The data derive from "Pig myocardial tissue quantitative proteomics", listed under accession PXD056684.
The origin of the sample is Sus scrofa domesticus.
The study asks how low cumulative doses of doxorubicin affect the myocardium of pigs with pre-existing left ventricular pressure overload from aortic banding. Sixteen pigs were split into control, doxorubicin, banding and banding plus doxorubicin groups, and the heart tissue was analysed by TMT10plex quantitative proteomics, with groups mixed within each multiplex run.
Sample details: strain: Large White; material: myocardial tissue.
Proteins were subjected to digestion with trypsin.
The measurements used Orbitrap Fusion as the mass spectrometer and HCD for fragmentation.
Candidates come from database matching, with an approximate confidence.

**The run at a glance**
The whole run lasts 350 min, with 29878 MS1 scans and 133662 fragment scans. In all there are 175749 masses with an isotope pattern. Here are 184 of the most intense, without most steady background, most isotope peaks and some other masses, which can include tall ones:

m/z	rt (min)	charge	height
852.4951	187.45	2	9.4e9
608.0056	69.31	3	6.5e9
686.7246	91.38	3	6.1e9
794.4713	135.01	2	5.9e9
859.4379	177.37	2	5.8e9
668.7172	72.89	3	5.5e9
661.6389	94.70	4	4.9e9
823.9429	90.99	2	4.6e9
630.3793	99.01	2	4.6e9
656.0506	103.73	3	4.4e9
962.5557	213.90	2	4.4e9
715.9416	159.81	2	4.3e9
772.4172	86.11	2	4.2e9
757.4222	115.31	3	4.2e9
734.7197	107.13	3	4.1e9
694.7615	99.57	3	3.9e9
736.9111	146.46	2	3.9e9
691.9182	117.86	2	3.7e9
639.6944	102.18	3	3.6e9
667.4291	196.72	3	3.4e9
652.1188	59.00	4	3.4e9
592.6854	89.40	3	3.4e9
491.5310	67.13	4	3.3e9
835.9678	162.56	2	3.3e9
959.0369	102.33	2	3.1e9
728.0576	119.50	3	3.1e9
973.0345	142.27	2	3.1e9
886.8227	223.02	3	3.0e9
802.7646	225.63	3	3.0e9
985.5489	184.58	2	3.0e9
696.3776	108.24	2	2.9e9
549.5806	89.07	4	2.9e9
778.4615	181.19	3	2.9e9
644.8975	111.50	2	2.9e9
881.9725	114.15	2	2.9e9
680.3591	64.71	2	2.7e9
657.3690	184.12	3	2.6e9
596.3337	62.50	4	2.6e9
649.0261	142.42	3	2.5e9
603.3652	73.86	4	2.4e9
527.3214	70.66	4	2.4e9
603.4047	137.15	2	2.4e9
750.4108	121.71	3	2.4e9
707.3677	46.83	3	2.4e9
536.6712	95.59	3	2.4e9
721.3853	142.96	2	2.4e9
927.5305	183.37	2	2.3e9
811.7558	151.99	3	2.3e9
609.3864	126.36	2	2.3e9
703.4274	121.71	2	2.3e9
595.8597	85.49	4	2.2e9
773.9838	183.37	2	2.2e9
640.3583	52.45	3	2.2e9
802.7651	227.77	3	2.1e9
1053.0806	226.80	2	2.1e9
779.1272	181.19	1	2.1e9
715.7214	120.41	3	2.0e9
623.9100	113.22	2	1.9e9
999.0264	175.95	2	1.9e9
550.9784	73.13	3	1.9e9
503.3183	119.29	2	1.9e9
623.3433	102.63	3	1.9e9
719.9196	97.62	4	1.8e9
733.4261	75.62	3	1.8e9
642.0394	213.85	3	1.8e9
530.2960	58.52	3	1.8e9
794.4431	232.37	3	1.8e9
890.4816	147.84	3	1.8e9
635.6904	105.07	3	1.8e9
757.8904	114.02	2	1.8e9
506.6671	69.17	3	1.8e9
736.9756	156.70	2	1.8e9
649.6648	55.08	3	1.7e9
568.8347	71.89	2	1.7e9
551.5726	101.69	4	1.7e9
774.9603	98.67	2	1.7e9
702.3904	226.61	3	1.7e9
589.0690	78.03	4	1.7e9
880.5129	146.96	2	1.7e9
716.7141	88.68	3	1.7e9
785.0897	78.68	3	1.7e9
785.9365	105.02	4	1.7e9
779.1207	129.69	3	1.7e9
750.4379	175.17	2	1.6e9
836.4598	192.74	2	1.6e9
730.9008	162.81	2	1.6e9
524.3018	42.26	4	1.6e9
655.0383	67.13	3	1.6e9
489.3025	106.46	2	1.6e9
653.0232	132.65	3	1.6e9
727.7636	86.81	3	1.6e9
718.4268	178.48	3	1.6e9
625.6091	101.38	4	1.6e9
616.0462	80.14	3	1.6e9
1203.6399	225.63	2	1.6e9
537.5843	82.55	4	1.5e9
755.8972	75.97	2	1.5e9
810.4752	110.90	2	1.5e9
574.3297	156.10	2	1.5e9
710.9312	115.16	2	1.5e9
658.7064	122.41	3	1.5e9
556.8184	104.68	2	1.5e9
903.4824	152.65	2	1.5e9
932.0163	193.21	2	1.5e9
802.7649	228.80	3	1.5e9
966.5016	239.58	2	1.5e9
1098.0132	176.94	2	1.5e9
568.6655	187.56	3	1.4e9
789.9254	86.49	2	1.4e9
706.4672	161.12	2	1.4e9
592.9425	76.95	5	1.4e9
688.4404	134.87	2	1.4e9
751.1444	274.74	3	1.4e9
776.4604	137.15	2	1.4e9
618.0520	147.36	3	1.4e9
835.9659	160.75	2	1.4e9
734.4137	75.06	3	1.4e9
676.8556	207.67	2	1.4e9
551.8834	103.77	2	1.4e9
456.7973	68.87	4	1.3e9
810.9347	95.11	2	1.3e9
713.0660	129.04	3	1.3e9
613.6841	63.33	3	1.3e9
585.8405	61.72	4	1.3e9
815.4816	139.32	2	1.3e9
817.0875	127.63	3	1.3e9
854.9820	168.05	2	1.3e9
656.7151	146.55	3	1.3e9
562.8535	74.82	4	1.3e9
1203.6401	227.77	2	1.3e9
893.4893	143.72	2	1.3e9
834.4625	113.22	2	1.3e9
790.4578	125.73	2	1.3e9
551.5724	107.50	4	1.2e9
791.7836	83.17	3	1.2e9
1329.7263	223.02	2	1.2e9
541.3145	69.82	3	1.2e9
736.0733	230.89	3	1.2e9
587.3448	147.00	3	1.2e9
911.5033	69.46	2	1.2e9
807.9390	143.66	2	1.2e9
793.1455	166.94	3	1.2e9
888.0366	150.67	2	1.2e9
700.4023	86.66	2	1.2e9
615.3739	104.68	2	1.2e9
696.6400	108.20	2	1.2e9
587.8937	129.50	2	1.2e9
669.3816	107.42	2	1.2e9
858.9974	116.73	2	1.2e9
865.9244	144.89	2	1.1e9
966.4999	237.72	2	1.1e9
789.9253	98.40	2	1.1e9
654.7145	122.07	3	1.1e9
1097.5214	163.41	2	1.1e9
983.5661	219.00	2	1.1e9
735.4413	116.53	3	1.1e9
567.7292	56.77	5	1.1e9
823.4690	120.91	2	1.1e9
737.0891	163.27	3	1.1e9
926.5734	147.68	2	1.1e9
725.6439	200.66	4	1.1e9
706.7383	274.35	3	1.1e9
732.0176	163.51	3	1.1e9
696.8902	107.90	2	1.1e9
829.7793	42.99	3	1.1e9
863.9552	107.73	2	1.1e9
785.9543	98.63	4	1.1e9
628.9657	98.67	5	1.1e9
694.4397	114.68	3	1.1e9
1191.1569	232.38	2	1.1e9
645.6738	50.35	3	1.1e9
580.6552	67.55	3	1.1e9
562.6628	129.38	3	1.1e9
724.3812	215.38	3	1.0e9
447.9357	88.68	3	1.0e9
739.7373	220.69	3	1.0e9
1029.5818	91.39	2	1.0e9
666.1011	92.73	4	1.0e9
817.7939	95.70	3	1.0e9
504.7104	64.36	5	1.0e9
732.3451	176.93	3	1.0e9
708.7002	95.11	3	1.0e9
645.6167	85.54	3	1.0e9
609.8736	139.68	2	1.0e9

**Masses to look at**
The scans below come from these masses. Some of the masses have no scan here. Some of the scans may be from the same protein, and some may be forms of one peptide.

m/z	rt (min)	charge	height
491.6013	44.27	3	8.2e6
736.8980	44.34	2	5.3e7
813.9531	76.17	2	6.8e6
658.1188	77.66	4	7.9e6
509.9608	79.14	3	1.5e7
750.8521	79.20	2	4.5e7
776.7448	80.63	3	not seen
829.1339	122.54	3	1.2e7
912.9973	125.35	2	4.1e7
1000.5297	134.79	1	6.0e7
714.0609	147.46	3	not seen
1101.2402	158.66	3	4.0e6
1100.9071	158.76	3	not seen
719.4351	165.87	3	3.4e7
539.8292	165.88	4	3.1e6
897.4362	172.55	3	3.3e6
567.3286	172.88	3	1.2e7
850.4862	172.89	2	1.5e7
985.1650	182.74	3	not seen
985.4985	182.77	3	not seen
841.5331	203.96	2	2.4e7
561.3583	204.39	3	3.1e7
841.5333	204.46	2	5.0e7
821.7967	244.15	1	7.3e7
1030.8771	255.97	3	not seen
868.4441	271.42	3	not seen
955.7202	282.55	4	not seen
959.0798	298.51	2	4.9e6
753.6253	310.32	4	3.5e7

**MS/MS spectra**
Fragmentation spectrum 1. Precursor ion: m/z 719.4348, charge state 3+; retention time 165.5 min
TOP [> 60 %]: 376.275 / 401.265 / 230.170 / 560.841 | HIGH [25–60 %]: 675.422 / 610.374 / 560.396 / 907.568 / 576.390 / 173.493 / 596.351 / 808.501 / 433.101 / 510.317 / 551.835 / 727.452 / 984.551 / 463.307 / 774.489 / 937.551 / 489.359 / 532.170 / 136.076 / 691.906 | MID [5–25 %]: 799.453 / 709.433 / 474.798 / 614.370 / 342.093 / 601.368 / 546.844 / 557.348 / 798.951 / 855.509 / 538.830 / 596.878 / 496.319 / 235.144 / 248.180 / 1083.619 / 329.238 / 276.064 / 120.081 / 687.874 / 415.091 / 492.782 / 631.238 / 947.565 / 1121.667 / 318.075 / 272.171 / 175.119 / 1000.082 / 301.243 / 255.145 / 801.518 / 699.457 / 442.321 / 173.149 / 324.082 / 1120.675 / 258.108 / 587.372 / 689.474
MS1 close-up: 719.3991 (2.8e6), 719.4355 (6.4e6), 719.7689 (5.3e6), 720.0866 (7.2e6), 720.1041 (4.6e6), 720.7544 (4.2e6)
Fragment annotation: 376.275 y1, 489.359 y2, 560.396 y3, 675.422 y4, 774.489 y5, 937.551 y6, 329.238 b1, 801.518 b3, 401.265 b3²⁺, 474.798 b4²⁺, 510.317 b5²⁺, 1120.675 b6, 560.841 b6²⁺, 610.374 b7²⁺, 691.906 b8²⁺, 798.951 b10²⁺, 551.835 b6-H2O²⁺, 601.368 b7-H2O²⁺, 301.243 a1, 120.081 immonium F, 136.076 immonium Y, 230.170 tag ion, 799.453 b10²⁺ iso1
Sequences that fit: {"[+229.1629]-VK[+229.1629]DFATVYVDAIK[+229.1629]": "very high"}
Source protein: Apolipoprotein A-I (APOA1, P18648)

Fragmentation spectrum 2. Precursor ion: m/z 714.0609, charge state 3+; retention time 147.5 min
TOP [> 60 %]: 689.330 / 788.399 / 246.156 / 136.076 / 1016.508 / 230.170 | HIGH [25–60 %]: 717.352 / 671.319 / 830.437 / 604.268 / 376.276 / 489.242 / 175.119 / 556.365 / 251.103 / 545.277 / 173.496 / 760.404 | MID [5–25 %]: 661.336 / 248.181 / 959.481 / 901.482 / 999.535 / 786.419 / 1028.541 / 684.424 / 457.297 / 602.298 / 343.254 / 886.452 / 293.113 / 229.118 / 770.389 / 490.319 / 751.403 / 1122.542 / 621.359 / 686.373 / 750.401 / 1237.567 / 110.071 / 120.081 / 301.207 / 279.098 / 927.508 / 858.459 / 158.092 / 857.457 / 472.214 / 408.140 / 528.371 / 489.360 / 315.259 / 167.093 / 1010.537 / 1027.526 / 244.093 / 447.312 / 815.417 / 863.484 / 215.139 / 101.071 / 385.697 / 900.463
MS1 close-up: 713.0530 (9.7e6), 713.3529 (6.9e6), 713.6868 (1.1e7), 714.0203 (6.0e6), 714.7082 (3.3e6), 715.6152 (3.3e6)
Fragment annotation: 175.119 y1, 686.373 y5, 815.417 y6, 886.452 y7, 999.535 y8, 343.254 b1, 457.297 b3, 556.365 b4, 684.424 b5, 927.508 b7, 158.092 y1-NH3, 901.482 b15-NH3²⁺, 315.259 a1, 528.371 a4, 101.071 immonium Q, 110.071 immonium H, 120.081 immonium F, 230.170 tag ion
Sequences that fit: {"[+229.1629]-IGGVQQDTILAEGLH[+57.0215]FR": "moderate"}
Source protein: Prohibitin (PHB2, A0A5G2QT83), if the peptide is right

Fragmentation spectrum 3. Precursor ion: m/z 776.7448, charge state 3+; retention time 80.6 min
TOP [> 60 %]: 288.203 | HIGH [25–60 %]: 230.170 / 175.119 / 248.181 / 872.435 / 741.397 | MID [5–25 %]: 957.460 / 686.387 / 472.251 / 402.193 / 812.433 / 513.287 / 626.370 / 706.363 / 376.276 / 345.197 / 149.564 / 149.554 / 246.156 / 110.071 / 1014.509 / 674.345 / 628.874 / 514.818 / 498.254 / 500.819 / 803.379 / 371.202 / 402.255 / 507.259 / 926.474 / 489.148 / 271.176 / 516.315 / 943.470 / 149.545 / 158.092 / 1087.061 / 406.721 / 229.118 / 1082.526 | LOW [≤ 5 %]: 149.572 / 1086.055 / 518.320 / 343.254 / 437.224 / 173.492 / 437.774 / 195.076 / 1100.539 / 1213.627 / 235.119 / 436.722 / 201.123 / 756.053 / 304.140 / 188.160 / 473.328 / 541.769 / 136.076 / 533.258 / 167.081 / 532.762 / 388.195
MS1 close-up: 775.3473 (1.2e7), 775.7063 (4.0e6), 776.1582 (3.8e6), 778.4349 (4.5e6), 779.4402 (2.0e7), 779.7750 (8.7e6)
Fragment annotation: 175.119 y1, 246.156 y2, 402.255 y3, 345.197 b1, 812.433 b5, 406.721 b5²⁺, 158.092 y1-NH3, 513.287 y4-H2O, 230.170 tag ion
Sequences that fit: {"[+229.1629]-DRDPVFEITGAPGNVERAR": "low"}
Source protein: RING-type domain-containing protein (A0A8D1F935), if the peptide is right

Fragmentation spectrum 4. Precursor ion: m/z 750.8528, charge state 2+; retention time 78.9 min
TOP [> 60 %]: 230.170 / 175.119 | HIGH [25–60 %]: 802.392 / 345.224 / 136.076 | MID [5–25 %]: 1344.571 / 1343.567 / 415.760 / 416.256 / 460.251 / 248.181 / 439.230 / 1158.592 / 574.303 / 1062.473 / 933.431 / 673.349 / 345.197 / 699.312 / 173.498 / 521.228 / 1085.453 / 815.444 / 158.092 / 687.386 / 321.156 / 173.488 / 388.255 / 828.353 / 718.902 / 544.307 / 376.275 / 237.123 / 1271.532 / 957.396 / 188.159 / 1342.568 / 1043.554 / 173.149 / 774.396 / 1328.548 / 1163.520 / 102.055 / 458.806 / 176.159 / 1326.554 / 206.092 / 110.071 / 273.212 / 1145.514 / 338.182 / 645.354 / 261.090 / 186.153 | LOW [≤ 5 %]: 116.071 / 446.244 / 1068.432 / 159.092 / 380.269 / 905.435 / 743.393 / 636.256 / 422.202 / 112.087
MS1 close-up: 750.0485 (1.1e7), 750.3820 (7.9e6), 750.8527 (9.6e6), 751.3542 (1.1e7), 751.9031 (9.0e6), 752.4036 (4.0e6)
Fragment annotation: 175.119 y1, 338.182 y2, 439.230 y3, 699.312 y5, 828.353 y6, 957.396 y7, 1085.453 y8, 544.307 b2, 673.349 b3, 802.392 b4, 933.431 b5, 1062.473 b6, 1163.520 b7, 158.092 y1-NH3, 321.156 y2-NH3, 422.202 y3-NH3, 1068.432 y8-NH3, 1145.514 b7-H2O, 388.255 a1, 645.354 a3, 774.396 a4, 905.435 a5, 102.055 immonium E, 112.087 immonium R-NH3, 136.076 immonium Y, 159.092 immonium W, 230.170 tag ion
Sequences that fit: {"[+229.1629]-WQEEMETYR": "very high"}
Source protein: Apolipoprotein A-I (APOA1, P18648)

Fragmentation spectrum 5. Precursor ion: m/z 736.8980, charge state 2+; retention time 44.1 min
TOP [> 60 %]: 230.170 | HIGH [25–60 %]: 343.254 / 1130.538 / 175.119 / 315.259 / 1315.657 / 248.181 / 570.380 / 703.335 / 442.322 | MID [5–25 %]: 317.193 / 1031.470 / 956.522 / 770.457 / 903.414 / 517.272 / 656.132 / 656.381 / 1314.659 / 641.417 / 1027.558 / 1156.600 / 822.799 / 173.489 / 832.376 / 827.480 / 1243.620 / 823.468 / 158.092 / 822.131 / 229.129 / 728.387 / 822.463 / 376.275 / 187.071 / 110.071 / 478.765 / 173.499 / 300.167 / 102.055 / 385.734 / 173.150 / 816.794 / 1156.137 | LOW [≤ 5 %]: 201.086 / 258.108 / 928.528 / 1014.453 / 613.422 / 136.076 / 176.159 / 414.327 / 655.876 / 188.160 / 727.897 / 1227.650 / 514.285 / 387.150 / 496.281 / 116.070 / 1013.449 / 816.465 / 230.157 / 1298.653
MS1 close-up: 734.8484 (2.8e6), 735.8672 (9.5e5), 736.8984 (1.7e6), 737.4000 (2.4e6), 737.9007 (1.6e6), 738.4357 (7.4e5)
Fragment annotation: 175.119 y1, 317.193 y3, 517.272 y5, 703.335 y7, 832.376 y8, 903.414 y9, 1031.470 y10, 1130.538 y11, 343.254 b1, 442.322 b2, 570.380 b3, 641.417 b4, 770.457 b5, 827.480 b6, 956.522 b7, 1027.558 b8, 1156.600 b9, 1227.650 b10, 158.092 y1-NH3, 229.129 y2-NH3, 300.167 y3-NH3, 1014.453 y10-NH3, 315.259 a1, 414.327 a2, 613.422 a4, 928.528 a7, 727.897 parent-H2O²⁺, 728.387 parent-NH3²⁺, 187.071 internal EG, 201.086 internal AE, 258.108 internal AEG, 387.150 internal AEGE, 102.055 immonium E, 230.170 tag ion
Sequences that fit: {"[+229.1629]-IVQAEGEAEAAR": "very high"}
Source protein: Prohibitin (PHB2, A0A5G2QT83)

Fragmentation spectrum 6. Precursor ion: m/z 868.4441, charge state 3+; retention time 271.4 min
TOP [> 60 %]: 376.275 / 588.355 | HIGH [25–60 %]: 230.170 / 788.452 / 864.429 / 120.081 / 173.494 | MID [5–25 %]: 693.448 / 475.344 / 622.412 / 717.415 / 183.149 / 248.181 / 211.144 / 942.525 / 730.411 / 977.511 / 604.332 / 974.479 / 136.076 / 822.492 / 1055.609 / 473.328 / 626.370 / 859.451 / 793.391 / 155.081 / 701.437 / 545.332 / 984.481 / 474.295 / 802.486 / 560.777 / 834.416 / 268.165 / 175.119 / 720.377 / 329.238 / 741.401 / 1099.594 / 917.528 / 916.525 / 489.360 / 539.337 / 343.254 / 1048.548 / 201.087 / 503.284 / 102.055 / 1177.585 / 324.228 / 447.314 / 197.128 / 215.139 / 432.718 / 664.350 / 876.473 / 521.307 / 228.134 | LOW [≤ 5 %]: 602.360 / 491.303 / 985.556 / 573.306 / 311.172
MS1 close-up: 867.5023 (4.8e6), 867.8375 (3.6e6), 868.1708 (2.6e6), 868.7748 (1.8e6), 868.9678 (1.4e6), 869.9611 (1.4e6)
Fragment annotation: 376.275 y1, 539.337 y2, 626.370 y3, 741.401 y4, 984.481 y6, 664.350 b4, 793.391 b5, 864.429 b6, 977.511 b7, 1048.548 b8, 1177.585 b9, 102.055 immonium E, 120.081 immonium F, 136.076 immonium Y, 230.170 tag ion
Sequences that fit: {"[+229.1629]-TAFDEAIAELDTLNEDSYK[+229.1629]": "very high"}
Source protein: 14-3-3 protein theta (YWHAQ, A0A4X1UGF0)

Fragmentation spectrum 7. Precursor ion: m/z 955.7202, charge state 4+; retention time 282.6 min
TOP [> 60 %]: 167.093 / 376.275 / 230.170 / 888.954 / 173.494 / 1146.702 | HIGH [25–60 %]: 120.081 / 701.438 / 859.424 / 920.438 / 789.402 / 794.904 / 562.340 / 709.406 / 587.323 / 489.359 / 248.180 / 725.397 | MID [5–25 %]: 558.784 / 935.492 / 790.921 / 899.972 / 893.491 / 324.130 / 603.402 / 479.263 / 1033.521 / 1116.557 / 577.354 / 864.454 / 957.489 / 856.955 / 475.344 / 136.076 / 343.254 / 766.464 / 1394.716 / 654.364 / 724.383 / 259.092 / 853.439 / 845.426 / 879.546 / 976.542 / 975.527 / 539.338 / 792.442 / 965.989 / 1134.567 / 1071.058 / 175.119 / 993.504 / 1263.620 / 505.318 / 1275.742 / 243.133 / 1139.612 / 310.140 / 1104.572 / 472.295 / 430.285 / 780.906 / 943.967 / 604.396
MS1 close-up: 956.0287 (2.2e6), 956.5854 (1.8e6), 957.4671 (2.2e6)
Fragment annotation: 376.275 y1, 475.344 y2, 701.438 y4, 976.542 y7, 1139.612 y8, 343.254 b1, 430.285 b2, 577.354 b3, 975.527 b7, 1104.572 b8, 120.081 immonium F, 136.076 immonium Y, 230.170 tag ion
Sequences that fit: {"[+229.1629]-ISFPETAEEELEEITSENSDSIYSSTPEVK[+229.1629] via the M+1 peak": "high"}
Source protein: Serine-threonine kinase receptor-associated protein (STRAP, A0A8D2C8Q0)

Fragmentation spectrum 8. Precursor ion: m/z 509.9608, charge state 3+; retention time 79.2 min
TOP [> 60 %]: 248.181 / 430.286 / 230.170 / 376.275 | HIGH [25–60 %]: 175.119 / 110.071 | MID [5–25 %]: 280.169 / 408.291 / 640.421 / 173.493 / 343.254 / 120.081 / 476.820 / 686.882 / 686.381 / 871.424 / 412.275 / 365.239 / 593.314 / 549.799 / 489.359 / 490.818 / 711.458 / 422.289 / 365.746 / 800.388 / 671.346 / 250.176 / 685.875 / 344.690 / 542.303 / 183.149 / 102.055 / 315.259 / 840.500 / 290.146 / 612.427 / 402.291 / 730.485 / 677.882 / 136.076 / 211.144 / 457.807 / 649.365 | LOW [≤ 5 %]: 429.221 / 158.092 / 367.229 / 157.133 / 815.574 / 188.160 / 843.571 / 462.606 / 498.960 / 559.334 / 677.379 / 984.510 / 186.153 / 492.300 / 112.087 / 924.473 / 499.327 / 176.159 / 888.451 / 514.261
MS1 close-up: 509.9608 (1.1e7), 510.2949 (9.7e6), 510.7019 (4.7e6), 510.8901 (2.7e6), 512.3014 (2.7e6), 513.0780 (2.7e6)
Fragment annotation: 175.119 y1, 290.146 y2, 559.334 y4, 280.169 y4²⁺, 344.690 y5²⁺, 888.451 y7, 549.799 y9²⁺, 593.314 y10²⁺, 343.254 b1, 430.286 b2, 640.421 b4, 711.458 b5, 840.500 b6, 677.379 b10²⁺, 158.092 y1-NH3, 429.221 y3-NH3, 542.303 y4-NH3, 671.346 y5-NH3, 800.388 y6-NH3, 871.424 y7-NH3, 984.510 y8-NH3, 412.275 b2-H2O, 315.259 a1, 402.291 a2, 612.427 a4, 514.261 internal ELRD, 102.055 immonium E, 112.087 immonium R-NH3, 230.170 tag ion, 677.882 b10²⁺ iso1
Sequences that fit: {"[+229.1629]-LSPLAEELRDR": "very high"}
Source protein: Apolipoprotein A-I (APOA1, P18648)

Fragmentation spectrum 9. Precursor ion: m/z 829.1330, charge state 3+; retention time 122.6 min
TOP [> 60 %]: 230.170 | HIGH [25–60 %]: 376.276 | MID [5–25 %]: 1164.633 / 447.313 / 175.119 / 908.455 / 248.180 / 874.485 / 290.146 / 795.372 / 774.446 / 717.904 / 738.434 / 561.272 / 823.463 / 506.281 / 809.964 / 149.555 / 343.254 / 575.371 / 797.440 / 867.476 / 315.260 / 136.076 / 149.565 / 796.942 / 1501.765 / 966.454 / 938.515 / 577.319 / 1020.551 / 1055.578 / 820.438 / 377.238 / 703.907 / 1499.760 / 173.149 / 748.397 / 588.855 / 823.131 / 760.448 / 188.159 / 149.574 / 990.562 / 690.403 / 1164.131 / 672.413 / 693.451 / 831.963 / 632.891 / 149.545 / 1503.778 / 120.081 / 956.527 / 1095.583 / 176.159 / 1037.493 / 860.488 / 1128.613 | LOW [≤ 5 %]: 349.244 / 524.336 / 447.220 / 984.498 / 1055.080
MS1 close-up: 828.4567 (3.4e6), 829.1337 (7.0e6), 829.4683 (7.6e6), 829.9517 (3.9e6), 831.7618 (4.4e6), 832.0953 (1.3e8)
Fragment annotation: 376.276 y1, 447.313 y2, 575.371 y3, 738.434 y4, 867.476 y5, 938.515 y6, 990.562 y15²⁺, 1055.080 y16²⁺, 377.238 b1, 506.281 b2, 577.319 b3, 690.403 b4, 524.336 b5²⁺, 588.855 b6²⁺, 717.904 b10²⁺, 774.446 b11²⁺, 809.964 b12²⁺, 874.485 b13²⁺, 349.244 a1, 823.131 parent-H2O³⁺, 823.463 parent-NH3³⁺, 120.081 immonium F, 136.076 immonium Y, 230.170 tag ion, 1055.578 y16²⁺ iso1
Sequences that fit: {"[+229.1629]-FEALK[+229.1629]EGGGSLAEYQAK[+229.1629]": "very high"}
Source protein: Apolipoprotein A-I (APOA1, P18648)

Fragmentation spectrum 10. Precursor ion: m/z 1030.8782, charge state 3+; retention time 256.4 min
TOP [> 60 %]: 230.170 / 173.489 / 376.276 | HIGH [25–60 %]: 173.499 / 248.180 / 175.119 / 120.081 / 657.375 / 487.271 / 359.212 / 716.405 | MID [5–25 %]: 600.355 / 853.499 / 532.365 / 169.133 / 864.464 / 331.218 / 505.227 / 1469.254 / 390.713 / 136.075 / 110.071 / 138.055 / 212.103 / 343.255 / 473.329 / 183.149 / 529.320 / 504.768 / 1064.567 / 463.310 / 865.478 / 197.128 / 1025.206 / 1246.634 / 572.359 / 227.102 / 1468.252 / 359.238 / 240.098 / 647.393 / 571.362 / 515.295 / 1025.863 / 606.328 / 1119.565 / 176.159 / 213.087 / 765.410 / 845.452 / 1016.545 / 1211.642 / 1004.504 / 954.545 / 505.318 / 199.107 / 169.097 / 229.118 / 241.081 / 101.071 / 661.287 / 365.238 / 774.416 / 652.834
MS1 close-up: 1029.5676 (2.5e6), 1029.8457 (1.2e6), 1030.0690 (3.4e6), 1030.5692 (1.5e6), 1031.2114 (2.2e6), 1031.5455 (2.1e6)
Fragment annotation: 175.119 y1, 359.238 y3, 716.405 y10²⁺, 1119.565 y16²⁺, 359.212 b1, 487.271 b2, 600.355 b3, 657.375 b4, 853.499 b6, 954.545 b7, 1211.642 b9, 765.410 y11-NH3²⁺, 331.218 a1, 572.359 a3, 1025.206 parent-NH3³⁺, 101.071 immonium Q, 120.081 immonium F, 230.170 tag ion
Sequences that fit: {"[+229.1629]-EQLGPVTQEFWDNLEK[+229.1629]ETEALR": "high"}
Source protein: Apolipoprotein A-I (APOA1, P18648)

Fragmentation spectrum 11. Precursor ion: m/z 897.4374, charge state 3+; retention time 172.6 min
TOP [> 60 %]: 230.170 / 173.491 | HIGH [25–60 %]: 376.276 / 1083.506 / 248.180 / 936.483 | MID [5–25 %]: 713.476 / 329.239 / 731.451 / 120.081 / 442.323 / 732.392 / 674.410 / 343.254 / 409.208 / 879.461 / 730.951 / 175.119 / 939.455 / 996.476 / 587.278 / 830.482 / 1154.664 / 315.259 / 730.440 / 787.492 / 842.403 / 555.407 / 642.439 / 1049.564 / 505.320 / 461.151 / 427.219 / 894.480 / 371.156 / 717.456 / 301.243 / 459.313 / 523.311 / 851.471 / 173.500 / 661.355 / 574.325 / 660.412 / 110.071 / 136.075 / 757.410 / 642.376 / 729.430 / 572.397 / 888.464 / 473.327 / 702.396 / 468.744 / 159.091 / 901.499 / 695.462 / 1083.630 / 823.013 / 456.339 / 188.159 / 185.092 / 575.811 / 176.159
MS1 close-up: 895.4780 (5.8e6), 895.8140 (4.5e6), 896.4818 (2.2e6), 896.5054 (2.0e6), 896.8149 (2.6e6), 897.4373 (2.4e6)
Fragment annotation: 175.119 y1, 587.278 y5, 842.403 y8, 939.455 y9, 996.476 y10, 1083.506 y11, 574.325 b3, 661.355 b4, 732.392 b5, 879.461 b6, 936.483 b7, 1049.564 b8, 851.471 a6, 120.081 immonium F, 230.170 tag ion
Sequences that fit: {"[+229.1629]-NVMSAFGLTDDQVSGPPSAPAEDR": "very high"}
Source protein: Trafficking from ER to golgi regulator (TFG, I3LNI2)

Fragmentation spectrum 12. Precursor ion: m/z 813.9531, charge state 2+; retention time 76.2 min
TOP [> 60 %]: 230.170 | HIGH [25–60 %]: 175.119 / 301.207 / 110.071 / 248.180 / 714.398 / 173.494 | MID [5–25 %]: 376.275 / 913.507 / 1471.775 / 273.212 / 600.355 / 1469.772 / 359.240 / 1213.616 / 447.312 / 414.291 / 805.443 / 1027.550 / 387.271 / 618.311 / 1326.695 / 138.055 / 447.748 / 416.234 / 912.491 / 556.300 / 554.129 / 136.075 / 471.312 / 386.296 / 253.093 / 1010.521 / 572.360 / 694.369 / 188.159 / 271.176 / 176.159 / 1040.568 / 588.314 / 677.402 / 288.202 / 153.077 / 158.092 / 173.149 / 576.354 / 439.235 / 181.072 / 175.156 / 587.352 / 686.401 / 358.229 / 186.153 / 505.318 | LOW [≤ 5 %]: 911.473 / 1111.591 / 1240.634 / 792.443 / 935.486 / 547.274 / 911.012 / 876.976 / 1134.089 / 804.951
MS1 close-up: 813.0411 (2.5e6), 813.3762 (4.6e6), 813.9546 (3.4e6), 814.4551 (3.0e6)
Fragment annotation: 175.119 y1, 288.202 y2, 387.271 y3, 587.352 y5, 805.443 y7, 1326.695 y12, 301.207 b1, 1040.568 b8, 1111.591 b9, 1240.634 b10, 158.092 y1-NH3, 271.176 y2-NH3, 273.212 a1, 804.951 parent-H2O²⁺, 136.075 immonium Y, 230.170 tag ion
Sequences that fit: {"[+229.1629]-AYSASLAFAEVLR": "very high"}
Source protein: GTP-binding protein 8 (A0A8D0XE77)
Further peaks fit a co-eluting peptide: [+229.1629]-GEMAPLK[+229.1629]ENVSHVNDLAR/3 at m/z 813.44, with 359.240 y3, 416.234 b2, 547.274 b3, 618.311 b4, 911.473 y8

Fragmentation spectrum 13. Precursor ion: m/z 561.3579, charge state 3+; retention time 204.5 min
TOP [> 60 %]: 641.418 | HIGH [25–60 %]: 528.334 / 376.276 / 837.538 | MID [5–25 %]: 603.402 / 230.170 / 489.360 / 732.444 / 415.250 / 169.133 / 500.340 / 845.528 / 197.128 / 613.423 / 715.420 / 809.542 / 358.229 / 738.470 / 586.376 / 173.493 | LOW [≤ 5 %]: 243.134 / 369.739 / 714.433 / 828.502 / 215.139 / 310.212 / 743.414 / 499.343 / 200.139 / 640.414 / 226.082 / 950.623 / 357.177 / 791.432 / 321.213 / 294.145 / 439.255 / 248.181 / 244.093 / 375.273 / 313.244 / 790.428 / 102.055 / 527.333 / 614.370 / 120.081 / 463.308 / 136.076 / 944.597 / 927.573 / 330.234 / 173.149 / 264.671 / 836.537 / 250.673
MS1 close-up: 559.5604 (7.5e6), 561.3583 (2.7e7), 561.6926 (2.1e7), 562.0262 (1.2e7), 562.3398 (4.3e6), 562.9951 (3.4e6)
Fragment annotation: 376.276 y1, 489.360 y2, 603.402 y3, 732.444 y4, 845.528 y5, 944.597 y6, 358.229 b1, 415.250 b2, 528.334 b3, 641.418 b4, 738.470 b5, 837.538 b6, 950.623 b7, 586.376 y3-NH3, 714.433 y4-H2O, 715.420 y4-NH3, 828.502 y5-NH3, 927.573 y6-NH3, 330.234 a1, 500.340 a3, 613.423 a4, 809.542 a6, 169.133 internal PV-CO, 197.128 internal PV, 215.139 internal LE-CO, 226.082 internal EN-H2O, 243.134 internal LE, 244.093 internal EN, 310.212 internal LPV, 357.177 internal LEN, 439.255 internal PVLE, 102.055 immonium E, 230.170 tag ion
Sequences that fit: {"[+229.1629]-QGLLPVLENLK[+229.1629]": "very high"}
Source protein: Apolipoprotein A-I (APOA1, P18648)

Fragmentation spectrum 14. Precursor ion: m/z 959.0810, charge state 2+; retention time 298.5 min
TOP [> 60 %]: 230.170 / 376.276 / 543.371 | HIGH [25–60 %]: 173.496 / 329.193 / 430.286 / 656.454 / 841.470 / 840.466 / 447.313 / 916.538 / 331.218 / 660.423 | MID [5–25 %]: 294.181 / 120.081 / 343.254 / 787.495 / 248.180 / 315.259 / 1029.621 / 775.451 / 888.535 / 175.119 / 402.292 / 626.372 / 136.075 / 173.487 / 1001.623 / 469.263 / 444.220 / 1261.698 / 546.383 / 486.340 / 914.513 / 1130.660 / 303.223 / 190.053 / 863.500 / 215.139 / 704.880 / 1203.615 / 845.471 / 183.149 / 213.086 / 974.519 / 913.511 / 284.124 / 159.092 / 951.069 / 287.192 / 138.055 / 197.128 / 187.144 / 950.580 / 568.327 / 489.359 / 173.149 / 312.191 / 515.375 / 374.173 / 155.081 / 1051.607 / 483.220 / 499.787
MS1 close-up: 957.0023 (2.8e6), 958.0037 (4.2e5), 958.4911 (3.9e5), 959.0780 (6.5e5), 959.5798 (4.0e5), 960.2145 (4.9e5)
Fragment annotation: no ion series assigned
Sequences that fit: not identified

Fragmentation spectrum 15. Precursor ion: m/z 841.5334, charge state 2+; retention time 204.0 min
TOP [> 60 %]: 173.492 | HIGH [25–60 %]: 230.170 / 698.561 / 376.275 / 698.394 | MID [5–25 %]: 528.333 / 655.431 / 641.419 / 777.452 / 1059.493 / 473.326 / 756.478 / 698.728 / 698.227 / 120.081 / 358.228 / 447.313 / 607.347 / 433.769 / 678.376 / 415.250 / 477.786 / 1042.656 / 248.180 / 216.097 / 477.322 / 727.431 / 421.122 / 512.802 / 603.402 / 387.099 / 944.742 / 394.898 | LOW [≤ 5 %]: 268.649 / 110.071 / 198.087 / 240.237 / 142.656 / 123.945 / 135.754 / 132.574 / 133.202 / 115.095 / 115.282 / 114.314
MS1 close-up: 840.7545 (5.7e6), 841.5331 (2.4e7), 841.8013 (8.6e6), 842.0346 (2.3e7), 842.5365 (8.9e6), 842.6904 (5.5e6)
The same neutral mass as scan 13, at another charge. Shared peaks include scan 13's b1, b2, b3, b4, y1 and y3.
Fragment annotation: 376.275 y1, 603.402 y3, 358.228 b1, 415.250 b2, 528.333 b3, 641.419 b4, 230.170 tag ion
Sequences that fit: {"[+229.1629]-QGLLPVLENLK[+229.1629]": "very high"}
Source protein: Apolipoprotein A-I (APOA1, P18648)
Further peaks fit a co-eluting peptide: [+229.1629]-VIAAATQC[+57.0215]ALSTSQLVAC[+57.0215]AK[+229.1629]/3 at m/z 841.13, with 447.313 y2, 607.347 y3, 655.431 b5, 678.376 y4, 756.478 b6, 777.452 y5

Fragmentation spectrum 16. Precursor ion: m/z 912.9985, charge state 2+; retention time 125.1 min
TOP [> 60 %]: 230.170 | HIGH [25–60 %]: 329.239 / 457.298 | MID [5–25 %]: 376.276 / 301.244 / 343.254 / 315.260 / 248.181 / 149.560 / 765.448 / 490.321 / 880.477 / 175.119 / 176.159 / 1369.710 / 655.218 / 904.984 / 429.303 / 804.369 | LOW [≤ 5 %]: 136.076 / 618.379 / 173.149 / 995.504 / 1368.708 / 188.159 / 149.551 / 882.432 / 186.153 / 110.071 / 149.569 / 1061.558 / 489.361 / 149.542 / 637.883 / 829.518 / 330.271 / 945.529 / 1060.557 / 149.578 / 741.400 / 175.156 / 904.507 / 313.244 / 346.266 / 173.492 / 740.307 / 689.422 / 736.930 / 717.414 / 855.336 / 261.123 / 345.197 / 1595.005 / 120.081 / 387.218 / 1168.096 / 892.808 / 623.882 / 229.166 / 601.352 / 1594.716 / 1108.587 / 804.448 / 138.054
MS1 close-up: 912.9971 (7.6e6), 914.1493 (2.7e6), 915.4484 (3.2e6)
Fragment annotation: 376.276 y1, 490.321 y2, 618.379 y3, 765.448 y4, 880.477 y5, 995.504 y6, 1108.587 y7, 1368.708 y9, 329.239 b1, 457.298 b2, 717.414 b4, 945.529 b6, 1060.557 b7, 601.352 y3-NH3, 301.244 a1, 429.303 a2, 689.422 a4, 120.081 immonium F, 136.076 immonium Y, 230.170 tag ion, 1061.558 b7 iso1, 1369.710 y9 iso1
Sequences that fit: {"[+229.1629]-VQPYLDDFQNK[+229.1629]": "very high"}
Source protein: Apolipoprotein A-I (APOA1, P18648)

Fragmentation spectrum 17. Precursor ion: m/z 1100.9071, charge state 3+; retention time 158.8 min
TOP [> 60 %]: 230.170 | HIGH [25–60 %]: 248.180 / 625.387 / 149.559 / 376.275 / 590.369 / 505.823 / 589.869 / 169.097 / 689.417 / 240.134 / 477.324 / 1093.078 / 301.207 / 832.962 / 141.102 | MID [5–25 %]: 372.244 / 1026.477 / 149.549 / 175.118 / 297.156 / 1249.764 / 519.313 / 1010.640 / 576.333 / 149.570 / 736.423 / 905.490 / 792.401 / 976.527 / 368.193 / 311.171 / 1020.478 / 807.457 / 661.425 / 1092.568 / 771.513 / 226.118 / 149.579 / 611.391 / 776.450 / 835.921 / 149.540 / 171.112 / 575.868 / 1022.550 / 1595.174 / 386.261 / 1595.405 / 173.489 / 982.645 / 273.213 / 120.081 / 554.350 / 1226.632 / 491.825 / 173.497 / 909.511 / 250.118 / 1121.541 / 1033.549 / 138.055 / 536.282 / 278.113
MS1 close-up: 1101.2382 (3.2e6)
Fragment annotation: 175.118 y1, 1020.478 y9, 1026.477 y19²⁺, 771.513 b3, 386.261 b3²⁺, 1010.640 b6, 505.823 b6²⁺, 554.350 b7²⁺, 589.869 b8²⁺, 1249.764 b9, 625.387 b9²⁺, 982.645 a6, 240.134 internal PAA, 311.171 internal AAPA, 120.081 immonium F, 230.170 tag ion, 590.369 b8²⁺ iso1
Sequences that fit: {"[+229.1629]-SPK[+229.1629]PAAPAAPPFSSSC[+57.0215]GVLGTGLC[+57.0215]ELDR": "high"}
Source protein: Transforming growth factor beta 1 induced transcript 1 (TGFB1I1, A0A8D0XXP5)
Further peaks fit a co-eluting peptide: [+229.1629]-AAFGLSEAGFNTAC[+57.0215]VTK[+229.1629]/2 at m/z 1101.58, with 372.244 b2, 376.275 y1, 477.324 y2, 519.313 b3, 576.333 b4, 689.417 b5, 736.423 y4, 776.450 b6, 807.457 y5, 905.490 b7, 976.527 b8, 1022.550 y7, 1033.549 b9, 1226.632 y9

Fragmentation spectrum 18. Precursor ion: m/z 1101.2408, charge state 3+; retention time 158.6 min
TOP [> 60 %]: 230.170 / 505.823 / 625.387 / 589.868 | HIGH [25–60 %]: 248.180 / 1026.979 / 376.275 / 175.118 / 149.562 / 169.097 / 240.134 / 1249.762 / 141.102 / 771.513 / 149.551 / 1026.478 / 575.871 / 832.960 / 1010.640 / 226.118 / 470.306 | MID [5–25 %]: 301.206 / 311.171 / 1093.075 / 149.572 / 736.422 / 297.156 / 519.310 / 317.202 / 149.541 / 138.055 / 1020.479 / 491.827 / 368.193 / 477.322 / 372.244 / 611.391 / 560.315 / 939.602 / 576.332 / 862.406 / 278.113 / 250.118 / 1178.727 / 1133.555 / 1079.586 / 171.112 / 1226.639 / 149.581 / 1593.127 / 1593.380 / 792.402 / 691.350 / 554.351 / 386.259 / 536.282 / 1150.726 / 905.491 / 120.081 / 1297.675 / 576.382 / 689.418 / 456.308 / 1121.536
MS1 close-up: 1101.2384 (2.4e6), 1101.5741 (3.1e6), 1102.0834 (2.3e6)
Fragment annotation: 175.118 y1, 862.406 y7, 1020.479 y9, 1133.555 y10, 1026.478 y19²⁺, 317.202 b1, 771.513 b3, 386.259 b3²⁺, 939.602 b5, 470.306 b5²⁺, 1010.640 b6, 505.823 b6²⁺, 554.351 b7²⁺, 1178.727 b8, 589.868 b8²⁺, 1249.762 b9, 625.387 b9²⁺, 1150.726 a8, 240.134 internal PAA, 311.171 internal AAPA, 120.081 immonium F, 230.170 tag ion, 1026.979 y19²⁺ iso1
Sequences that fit: {"[+229.1629]-SPK[+229.1629]PAAPAAPPFSSSC[+57.0215]GVLGTGLC[+57.0215]ELDR via the M+1 peak": "high"}
Source protein: Transforming growth factor beta 1 induced transcript 1 (TGFB1I1, A0A8D0XXP5)

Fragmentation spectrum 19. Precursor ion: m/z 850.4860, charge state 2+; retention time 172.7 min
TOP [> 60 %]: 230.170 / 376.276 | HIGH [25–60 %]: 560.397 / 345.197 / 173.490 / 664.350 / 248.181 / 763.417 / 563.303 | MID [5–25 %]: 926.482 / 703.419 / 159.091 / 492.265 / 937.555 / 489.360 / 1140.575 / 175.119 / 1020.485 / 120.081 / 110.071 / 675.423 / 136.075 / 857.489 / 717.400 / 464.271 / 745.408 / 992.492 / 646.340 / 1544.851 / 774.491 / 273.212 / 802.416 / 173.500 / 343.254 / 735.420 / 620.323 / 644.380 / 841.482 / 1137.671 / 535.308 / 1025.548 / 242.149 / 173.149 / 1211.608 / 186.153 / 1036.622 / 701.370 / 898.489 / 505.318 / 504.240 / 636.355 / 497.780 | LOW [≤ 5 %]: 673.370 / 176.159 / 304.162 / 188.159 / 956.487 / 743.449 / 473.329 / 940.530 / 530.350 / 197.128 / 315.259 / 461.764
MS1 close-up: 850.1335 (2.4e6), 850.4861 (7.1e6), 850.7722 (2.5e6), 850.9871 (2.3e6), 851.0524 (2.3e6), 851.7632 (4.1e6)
Compared with scan 1, the neutral mass is about 456.33 Da lighter. Shared peaks include that scan's y1, y2, y3, y4, y5 and y6. Moved by the same mass: that scan's b3 to 345.197 (b1 here), b6 to 664.350 (b4 here).
Fragment annotation: 376.276 y1, 489.360 y2, 560.397 y3, 675.423 y4, 774.491 y5, 937.555 y6, 1036.622 y7, 1137.671 y8, 345.197 b1, 492.265 b2, 563.303 b3, 664.350 b4, 763.417 b5, 926.482 b6, 1025.548 b7, 1140.575 b8, 1211.608 b9, 646.340 b4-H2O, 745.408 b5-H2O, 464.271 a2, 535.308 a3, 636.355 a4, 735.420 a5, 898.489 a6, 841.482 parent-H2O²⁺, 120.081 immonium F, 136.075 immonium Y, 230.170 tag ion
Sequences that fit: {"[+229.1629]-DFATVYVDAIK[+229.1629]": "very high"}
Source protein: Apolipoprotein A-I (APOA1, P18648)
Further peaks fit a co-eluting peptide: [+229.1629]-IGGSEEM[+15.9949]AWLQIC[+57.0215]EPTEK[+229.1629]/3 at m/z 851.43, with 505.318 y2, 673.370 b5, 703.419 y4, 802.416 b6, 992.492 y6, 1020.485 b8

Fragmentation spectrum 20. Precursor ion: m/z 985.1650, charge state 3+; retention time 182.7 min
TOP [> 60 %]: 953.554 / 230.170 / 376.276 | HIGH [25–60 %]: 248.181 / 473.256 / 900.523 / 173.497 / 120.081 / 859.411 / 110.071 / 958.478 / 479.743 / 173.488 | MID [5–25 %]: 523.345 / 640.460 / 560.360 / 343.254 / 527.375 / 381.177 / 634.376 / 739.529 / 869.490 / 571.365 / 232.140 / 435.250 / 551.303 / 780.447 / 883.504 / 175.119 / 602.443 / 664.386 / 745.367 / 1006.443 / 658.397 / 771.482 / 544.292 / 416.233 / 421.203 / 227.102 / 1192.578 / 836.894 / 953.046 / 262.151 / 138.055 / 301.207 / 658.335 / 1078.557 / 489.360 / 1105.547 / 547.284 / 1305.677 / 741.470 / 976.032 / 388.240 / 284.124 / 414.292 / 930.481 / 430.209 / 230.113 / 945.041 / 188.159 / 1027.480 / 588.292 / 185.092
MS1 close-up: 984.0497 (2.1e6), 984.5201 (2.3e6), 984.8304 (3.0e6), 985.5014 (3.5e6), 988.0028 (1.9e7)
Fragment annotation: 175.119 y1, 232.140 y2, 547.284 y5, 1006.443 y9, 836.894 y16²⁺, 343.254 b1, 571.365 b3, 658.397 b4, 771.482 b5, 900.523 b6, 230.170 tag ion
Sequences that fit: {"[+229.1629]-LLDSLEPPGEPGPSTNITENDTVDGR via the M+1 peak": "high"}
Source protein: Trafficking from ER to golgi regulator (TFG, I3LNI2)

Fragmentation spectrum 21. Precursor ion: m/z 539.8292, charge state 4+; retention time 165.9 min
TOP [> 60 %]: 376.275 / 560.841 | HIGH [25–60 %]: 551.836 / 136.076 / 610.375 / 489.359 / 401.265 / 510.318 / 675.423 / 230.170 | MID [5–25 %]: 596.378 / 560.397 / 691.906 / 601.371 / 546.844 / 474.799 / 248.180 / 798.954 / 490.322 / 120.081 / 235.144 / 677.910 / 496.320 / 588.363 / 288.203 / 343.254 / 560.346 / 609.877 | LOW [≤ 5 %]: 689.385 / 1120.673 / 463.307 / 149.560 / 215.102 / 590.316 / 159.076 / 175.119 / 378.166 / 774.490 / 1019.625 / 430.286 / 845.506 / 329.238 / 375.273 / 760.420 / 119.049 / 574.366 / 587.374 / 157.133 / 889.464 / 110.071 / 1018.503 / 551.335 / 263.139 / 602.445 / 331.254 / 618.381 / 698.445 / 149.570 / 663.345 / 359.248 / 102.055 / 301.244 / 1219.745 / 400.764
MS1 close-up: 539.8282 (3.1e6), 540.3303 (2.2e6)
The same neutral mass as scan 1, at another charge and at about the same time. Recurring here: scan 1's b7²⁺, b8²⁺, b10²⁺, y1, y2, y3, y4 and y5.
Fragment annotation: 376.275 y1, 489.359 y2, 560.397 y3, 675.423 y4, 774.490 y5, 329.238 b1, 401.265 b3²⁺, 474.799 b4²⁺, 1019.625 b5, 510.318 b5²⁺, 1120.673 b6, 560.841 b6²⁺, 1219.745 b7, 610.375 b7²⁺, 691.906 b8²⁺, 798.954 b10²⁺, 359.248 y1-NH3, 551.836 b6-H2O²⁺, 601.371 b7-H2O²⁺, 301.244 a1, 215.102 internal VD, 235.144 internal VY-CO, 263.139 internal VY, 378.166 internal YVD, 120.081 immonium F, 136.076 immonium Y, 230.170 tag ion
Sequences that fit: {"[+229.1629]-VK[+229.1629]DFATVYVDAIK[+229.1629]": "very high"}
Source protein: Apolipoprotein A-I (APOA1, P18648)

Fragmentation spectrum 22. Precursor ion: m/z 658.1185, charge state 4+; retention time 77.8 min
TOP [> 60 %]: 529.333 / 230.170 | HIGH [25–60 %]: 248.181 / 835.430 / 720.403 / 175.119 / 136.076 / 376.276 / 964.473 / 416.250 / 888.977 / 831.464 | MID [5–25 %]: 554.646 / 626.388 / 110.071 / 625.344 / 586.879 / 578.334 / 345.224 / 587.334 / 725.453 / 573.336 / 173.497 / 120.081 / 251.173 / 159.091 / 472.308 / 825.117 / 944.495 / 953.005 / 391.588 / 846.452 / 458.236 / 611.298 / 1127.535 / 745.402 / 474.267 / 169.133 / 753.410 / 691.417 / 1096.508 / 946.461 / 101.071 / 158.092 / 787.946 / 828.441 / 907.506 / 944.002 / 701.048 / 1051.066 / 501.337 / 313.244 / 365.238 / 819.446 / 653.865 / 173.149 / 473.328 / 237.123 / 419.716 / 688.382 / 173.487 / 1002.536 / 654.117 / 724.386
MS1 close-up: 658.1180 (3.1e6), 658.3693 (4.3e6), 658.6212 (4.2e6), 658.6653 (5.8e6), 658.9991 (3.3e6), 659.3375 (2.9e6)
Fragment annotation: 175.119 y1, 458.236 y4, 586.879 y6²⁺, 391.588 y6³⁺, 787.946 y10²⁺, 831.464 y11²⁺, 554.646 y11³⁺, 888.977 y12²⁺, 953.005 y13²⁺, 1002.536 y14²⁺, 1051.066 y15²⁺, 701.048 y15³⁺, 416.250 b1, 529.333 b2, 626.388 b3, 725.453 b4, 158.092 y1-NH3, 944.002 y13-H2O²⁺, 944.495 y13-NH3²⁺, 501.337 a2, 653.865 parent-NH3⁴⁺, 101.071 immonium Q, 159.091 immonium W, 230.170 tag ion, 654.117 parent-NH3⁴⁺ iso1
Sequences that fit: {"[+229.1629]-WLPVQDSGTEDK[+229.1629]K[+229.1629]PGER": "very high"}
Source protein: Signal peptidase complex subunit 1 (SPCS1, B0FWK4)

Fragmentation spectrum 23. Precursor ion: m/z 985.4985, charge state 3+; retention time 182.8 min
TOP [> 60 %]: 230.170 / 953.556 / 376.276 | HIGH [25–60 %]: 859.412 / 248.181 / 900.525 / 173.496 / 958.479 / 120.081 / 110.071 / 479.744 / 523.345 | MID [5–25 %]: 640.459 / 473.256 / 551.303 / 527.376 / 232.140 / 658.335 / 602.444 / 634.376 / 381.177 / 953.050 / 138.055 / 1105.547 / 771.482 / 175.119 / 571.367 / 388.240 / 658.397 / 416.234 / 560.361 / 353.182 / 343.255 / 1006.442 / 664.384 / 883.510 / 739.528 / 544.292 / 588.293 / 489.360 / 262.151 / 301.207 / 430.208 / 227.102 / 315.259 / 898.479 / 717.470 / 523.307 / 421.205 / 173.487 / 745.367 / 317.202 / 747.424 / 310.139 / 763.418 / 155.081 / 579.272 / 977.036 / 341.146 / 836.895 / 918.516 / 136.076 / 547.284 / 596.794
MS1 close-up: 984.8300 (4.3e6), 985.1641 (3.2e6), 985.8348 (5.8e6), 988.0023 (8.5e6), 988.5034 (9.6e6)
Fragment annotation: 175.119 y1, 232.140 y2, 547.284 y5, 1006.442 y9, 836.895 y16²⁺, 343.255 b1, 571.367 b3, 658.397 b4, 771.482 b5, 900.525 b6, 315.259 a1, 230.170 tag ion
Sequences that fit: {"[+229.1629]-LLDSLEPPGEPGPSTNITENDTVDGR via the M+2 peak": "high"}
Source protein: Trafficking from ER to golgi regulator (TFG, I3LNI2)

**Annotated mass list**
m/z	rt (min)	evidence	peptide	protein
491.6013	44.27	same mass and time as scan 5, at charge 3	[+229.1629]-IVQAEGEAEAAR	PHB2
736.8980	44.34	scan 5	[+229.1629]-IVQAEGEAEAAR	PHB2
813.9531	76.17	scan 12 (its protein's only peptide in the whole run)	[+229.1629]-AYSASLAFAEVLR	GTP-binding protein 8 (A0A8D0XE77) (rests on one peptide)
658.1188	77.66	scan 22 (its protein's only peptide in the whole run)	[+229.1629]-WLPVQDSGTEDK[+229.1629]K[+229.1629]PGER	SPCS1 (rests on one peptide)
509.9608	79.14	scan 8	[+229.1629]-LSPLAEELRDR	APOA1
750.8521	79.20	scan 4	[+229.1629]-WQEEMETYR	APOA1
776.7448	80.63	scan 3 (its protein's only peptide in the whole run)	[+229.1629]-DRDPVFEITGAPGNVERAR (uncertain)	RING-type domain-containing protein (A0A8D1F935), if the peptide is right (rests on one peptide)
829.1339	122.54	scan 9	[+229.1629]-FEALK[+229.1629]EGGGSLAEYQAK[+229.1629]	APOA1
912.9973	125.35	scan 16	[+229.1629]-VQPYLDDFQNK[+229.1629]	APOA1
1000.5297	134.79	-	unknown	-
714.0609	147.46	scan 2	[+229.1629]-IGGVQQDTILAEGLH[+57.0215]FR (uncertain)	PHB2, if the peptide is right
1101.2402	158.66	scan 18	[+229.1629]-SPK[+229.1629]PAAPAAPPFSSSC[+57.0215]GVLGTGLC[+57.0215]ELDR via the M+1 peak	TGFB1I1
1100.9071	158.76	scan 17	[+229.1629]-SPK[+229.1629]PAAPAAPPFSSSC[+57.0215]GVLGTGLC[+57.0215]ELDR	TGFB1I1
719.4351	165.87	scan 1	[+229.1629]-VK[+229.1629]DFATVYVDAIK[+229.1629]	APOA1
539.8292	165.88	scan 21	[+229.1629]-VK[+229.1629]DFATVYVDAIK[+229.1629]	APOA1
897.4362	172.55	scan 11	[+229.1629]-NVMSAFGLTDDQVSGPPSAPAEDR	TFG
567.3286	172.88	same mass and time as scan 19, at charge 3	[+229.1629]-DFATVYVDAIK[+229.1629]	APOA1
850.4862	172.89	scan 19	[+229.1629]-DFATVYVDAIK[+229.1629]	APOA1
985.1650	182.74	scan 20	[+229.1629]-LLDSLEPPGEPGPSTNITENDTVDGR via the M+1 peak	TFG
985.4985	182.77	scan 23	[+229.1629]-LLDSLEPPGEPGPSTNITENDTVDGR via the M+2 peak	TFG
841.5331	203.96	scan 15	[+229.1629]-QGLLPVLENLK[+229.1629]	APOA1
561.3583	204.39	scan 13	[+229.1629]-QGLLPVLENLK[+229.1629]	APOA1
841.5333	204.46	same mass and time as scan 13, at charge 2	[+229.1629]-QGLLPVLENLK[+229.1629]	APOA1
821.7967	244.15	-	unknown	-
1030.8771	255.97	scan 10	[+229.1629]-EQLGPVTQEFWDNLEK[+229.1629]ETEALR	APOA1
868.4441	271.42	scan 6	[+229.1629]-TAFDEAIAELDTLNEDSYK[+229.1629]	YWHAQ
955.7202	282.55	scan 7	[+229.1629]-ISFPETAEEELEEITSENSDSIYSSTPEVK[+229.1629] via the M+1 peak	STRAP
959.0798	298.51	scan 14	unknown	-
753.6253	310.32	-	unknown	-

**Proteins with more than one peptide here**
- Scans 1, 4, 8, 9, 10, 13, 15, 16, 19 and 21: 8 peptides of Apolipoprotein A-I (APOA1, P18648). These scans cover residues 34-46, 85-106, 120-139, 164-174, 201-217 and 238-248 of its 265 residues.
- Scans 11, 20 and 23: 2 peptides of Trafficking from ER to golgi regulator (TFG, I3LNI2). These scans cover residues 119-144 and 181-204 of its 413 residues.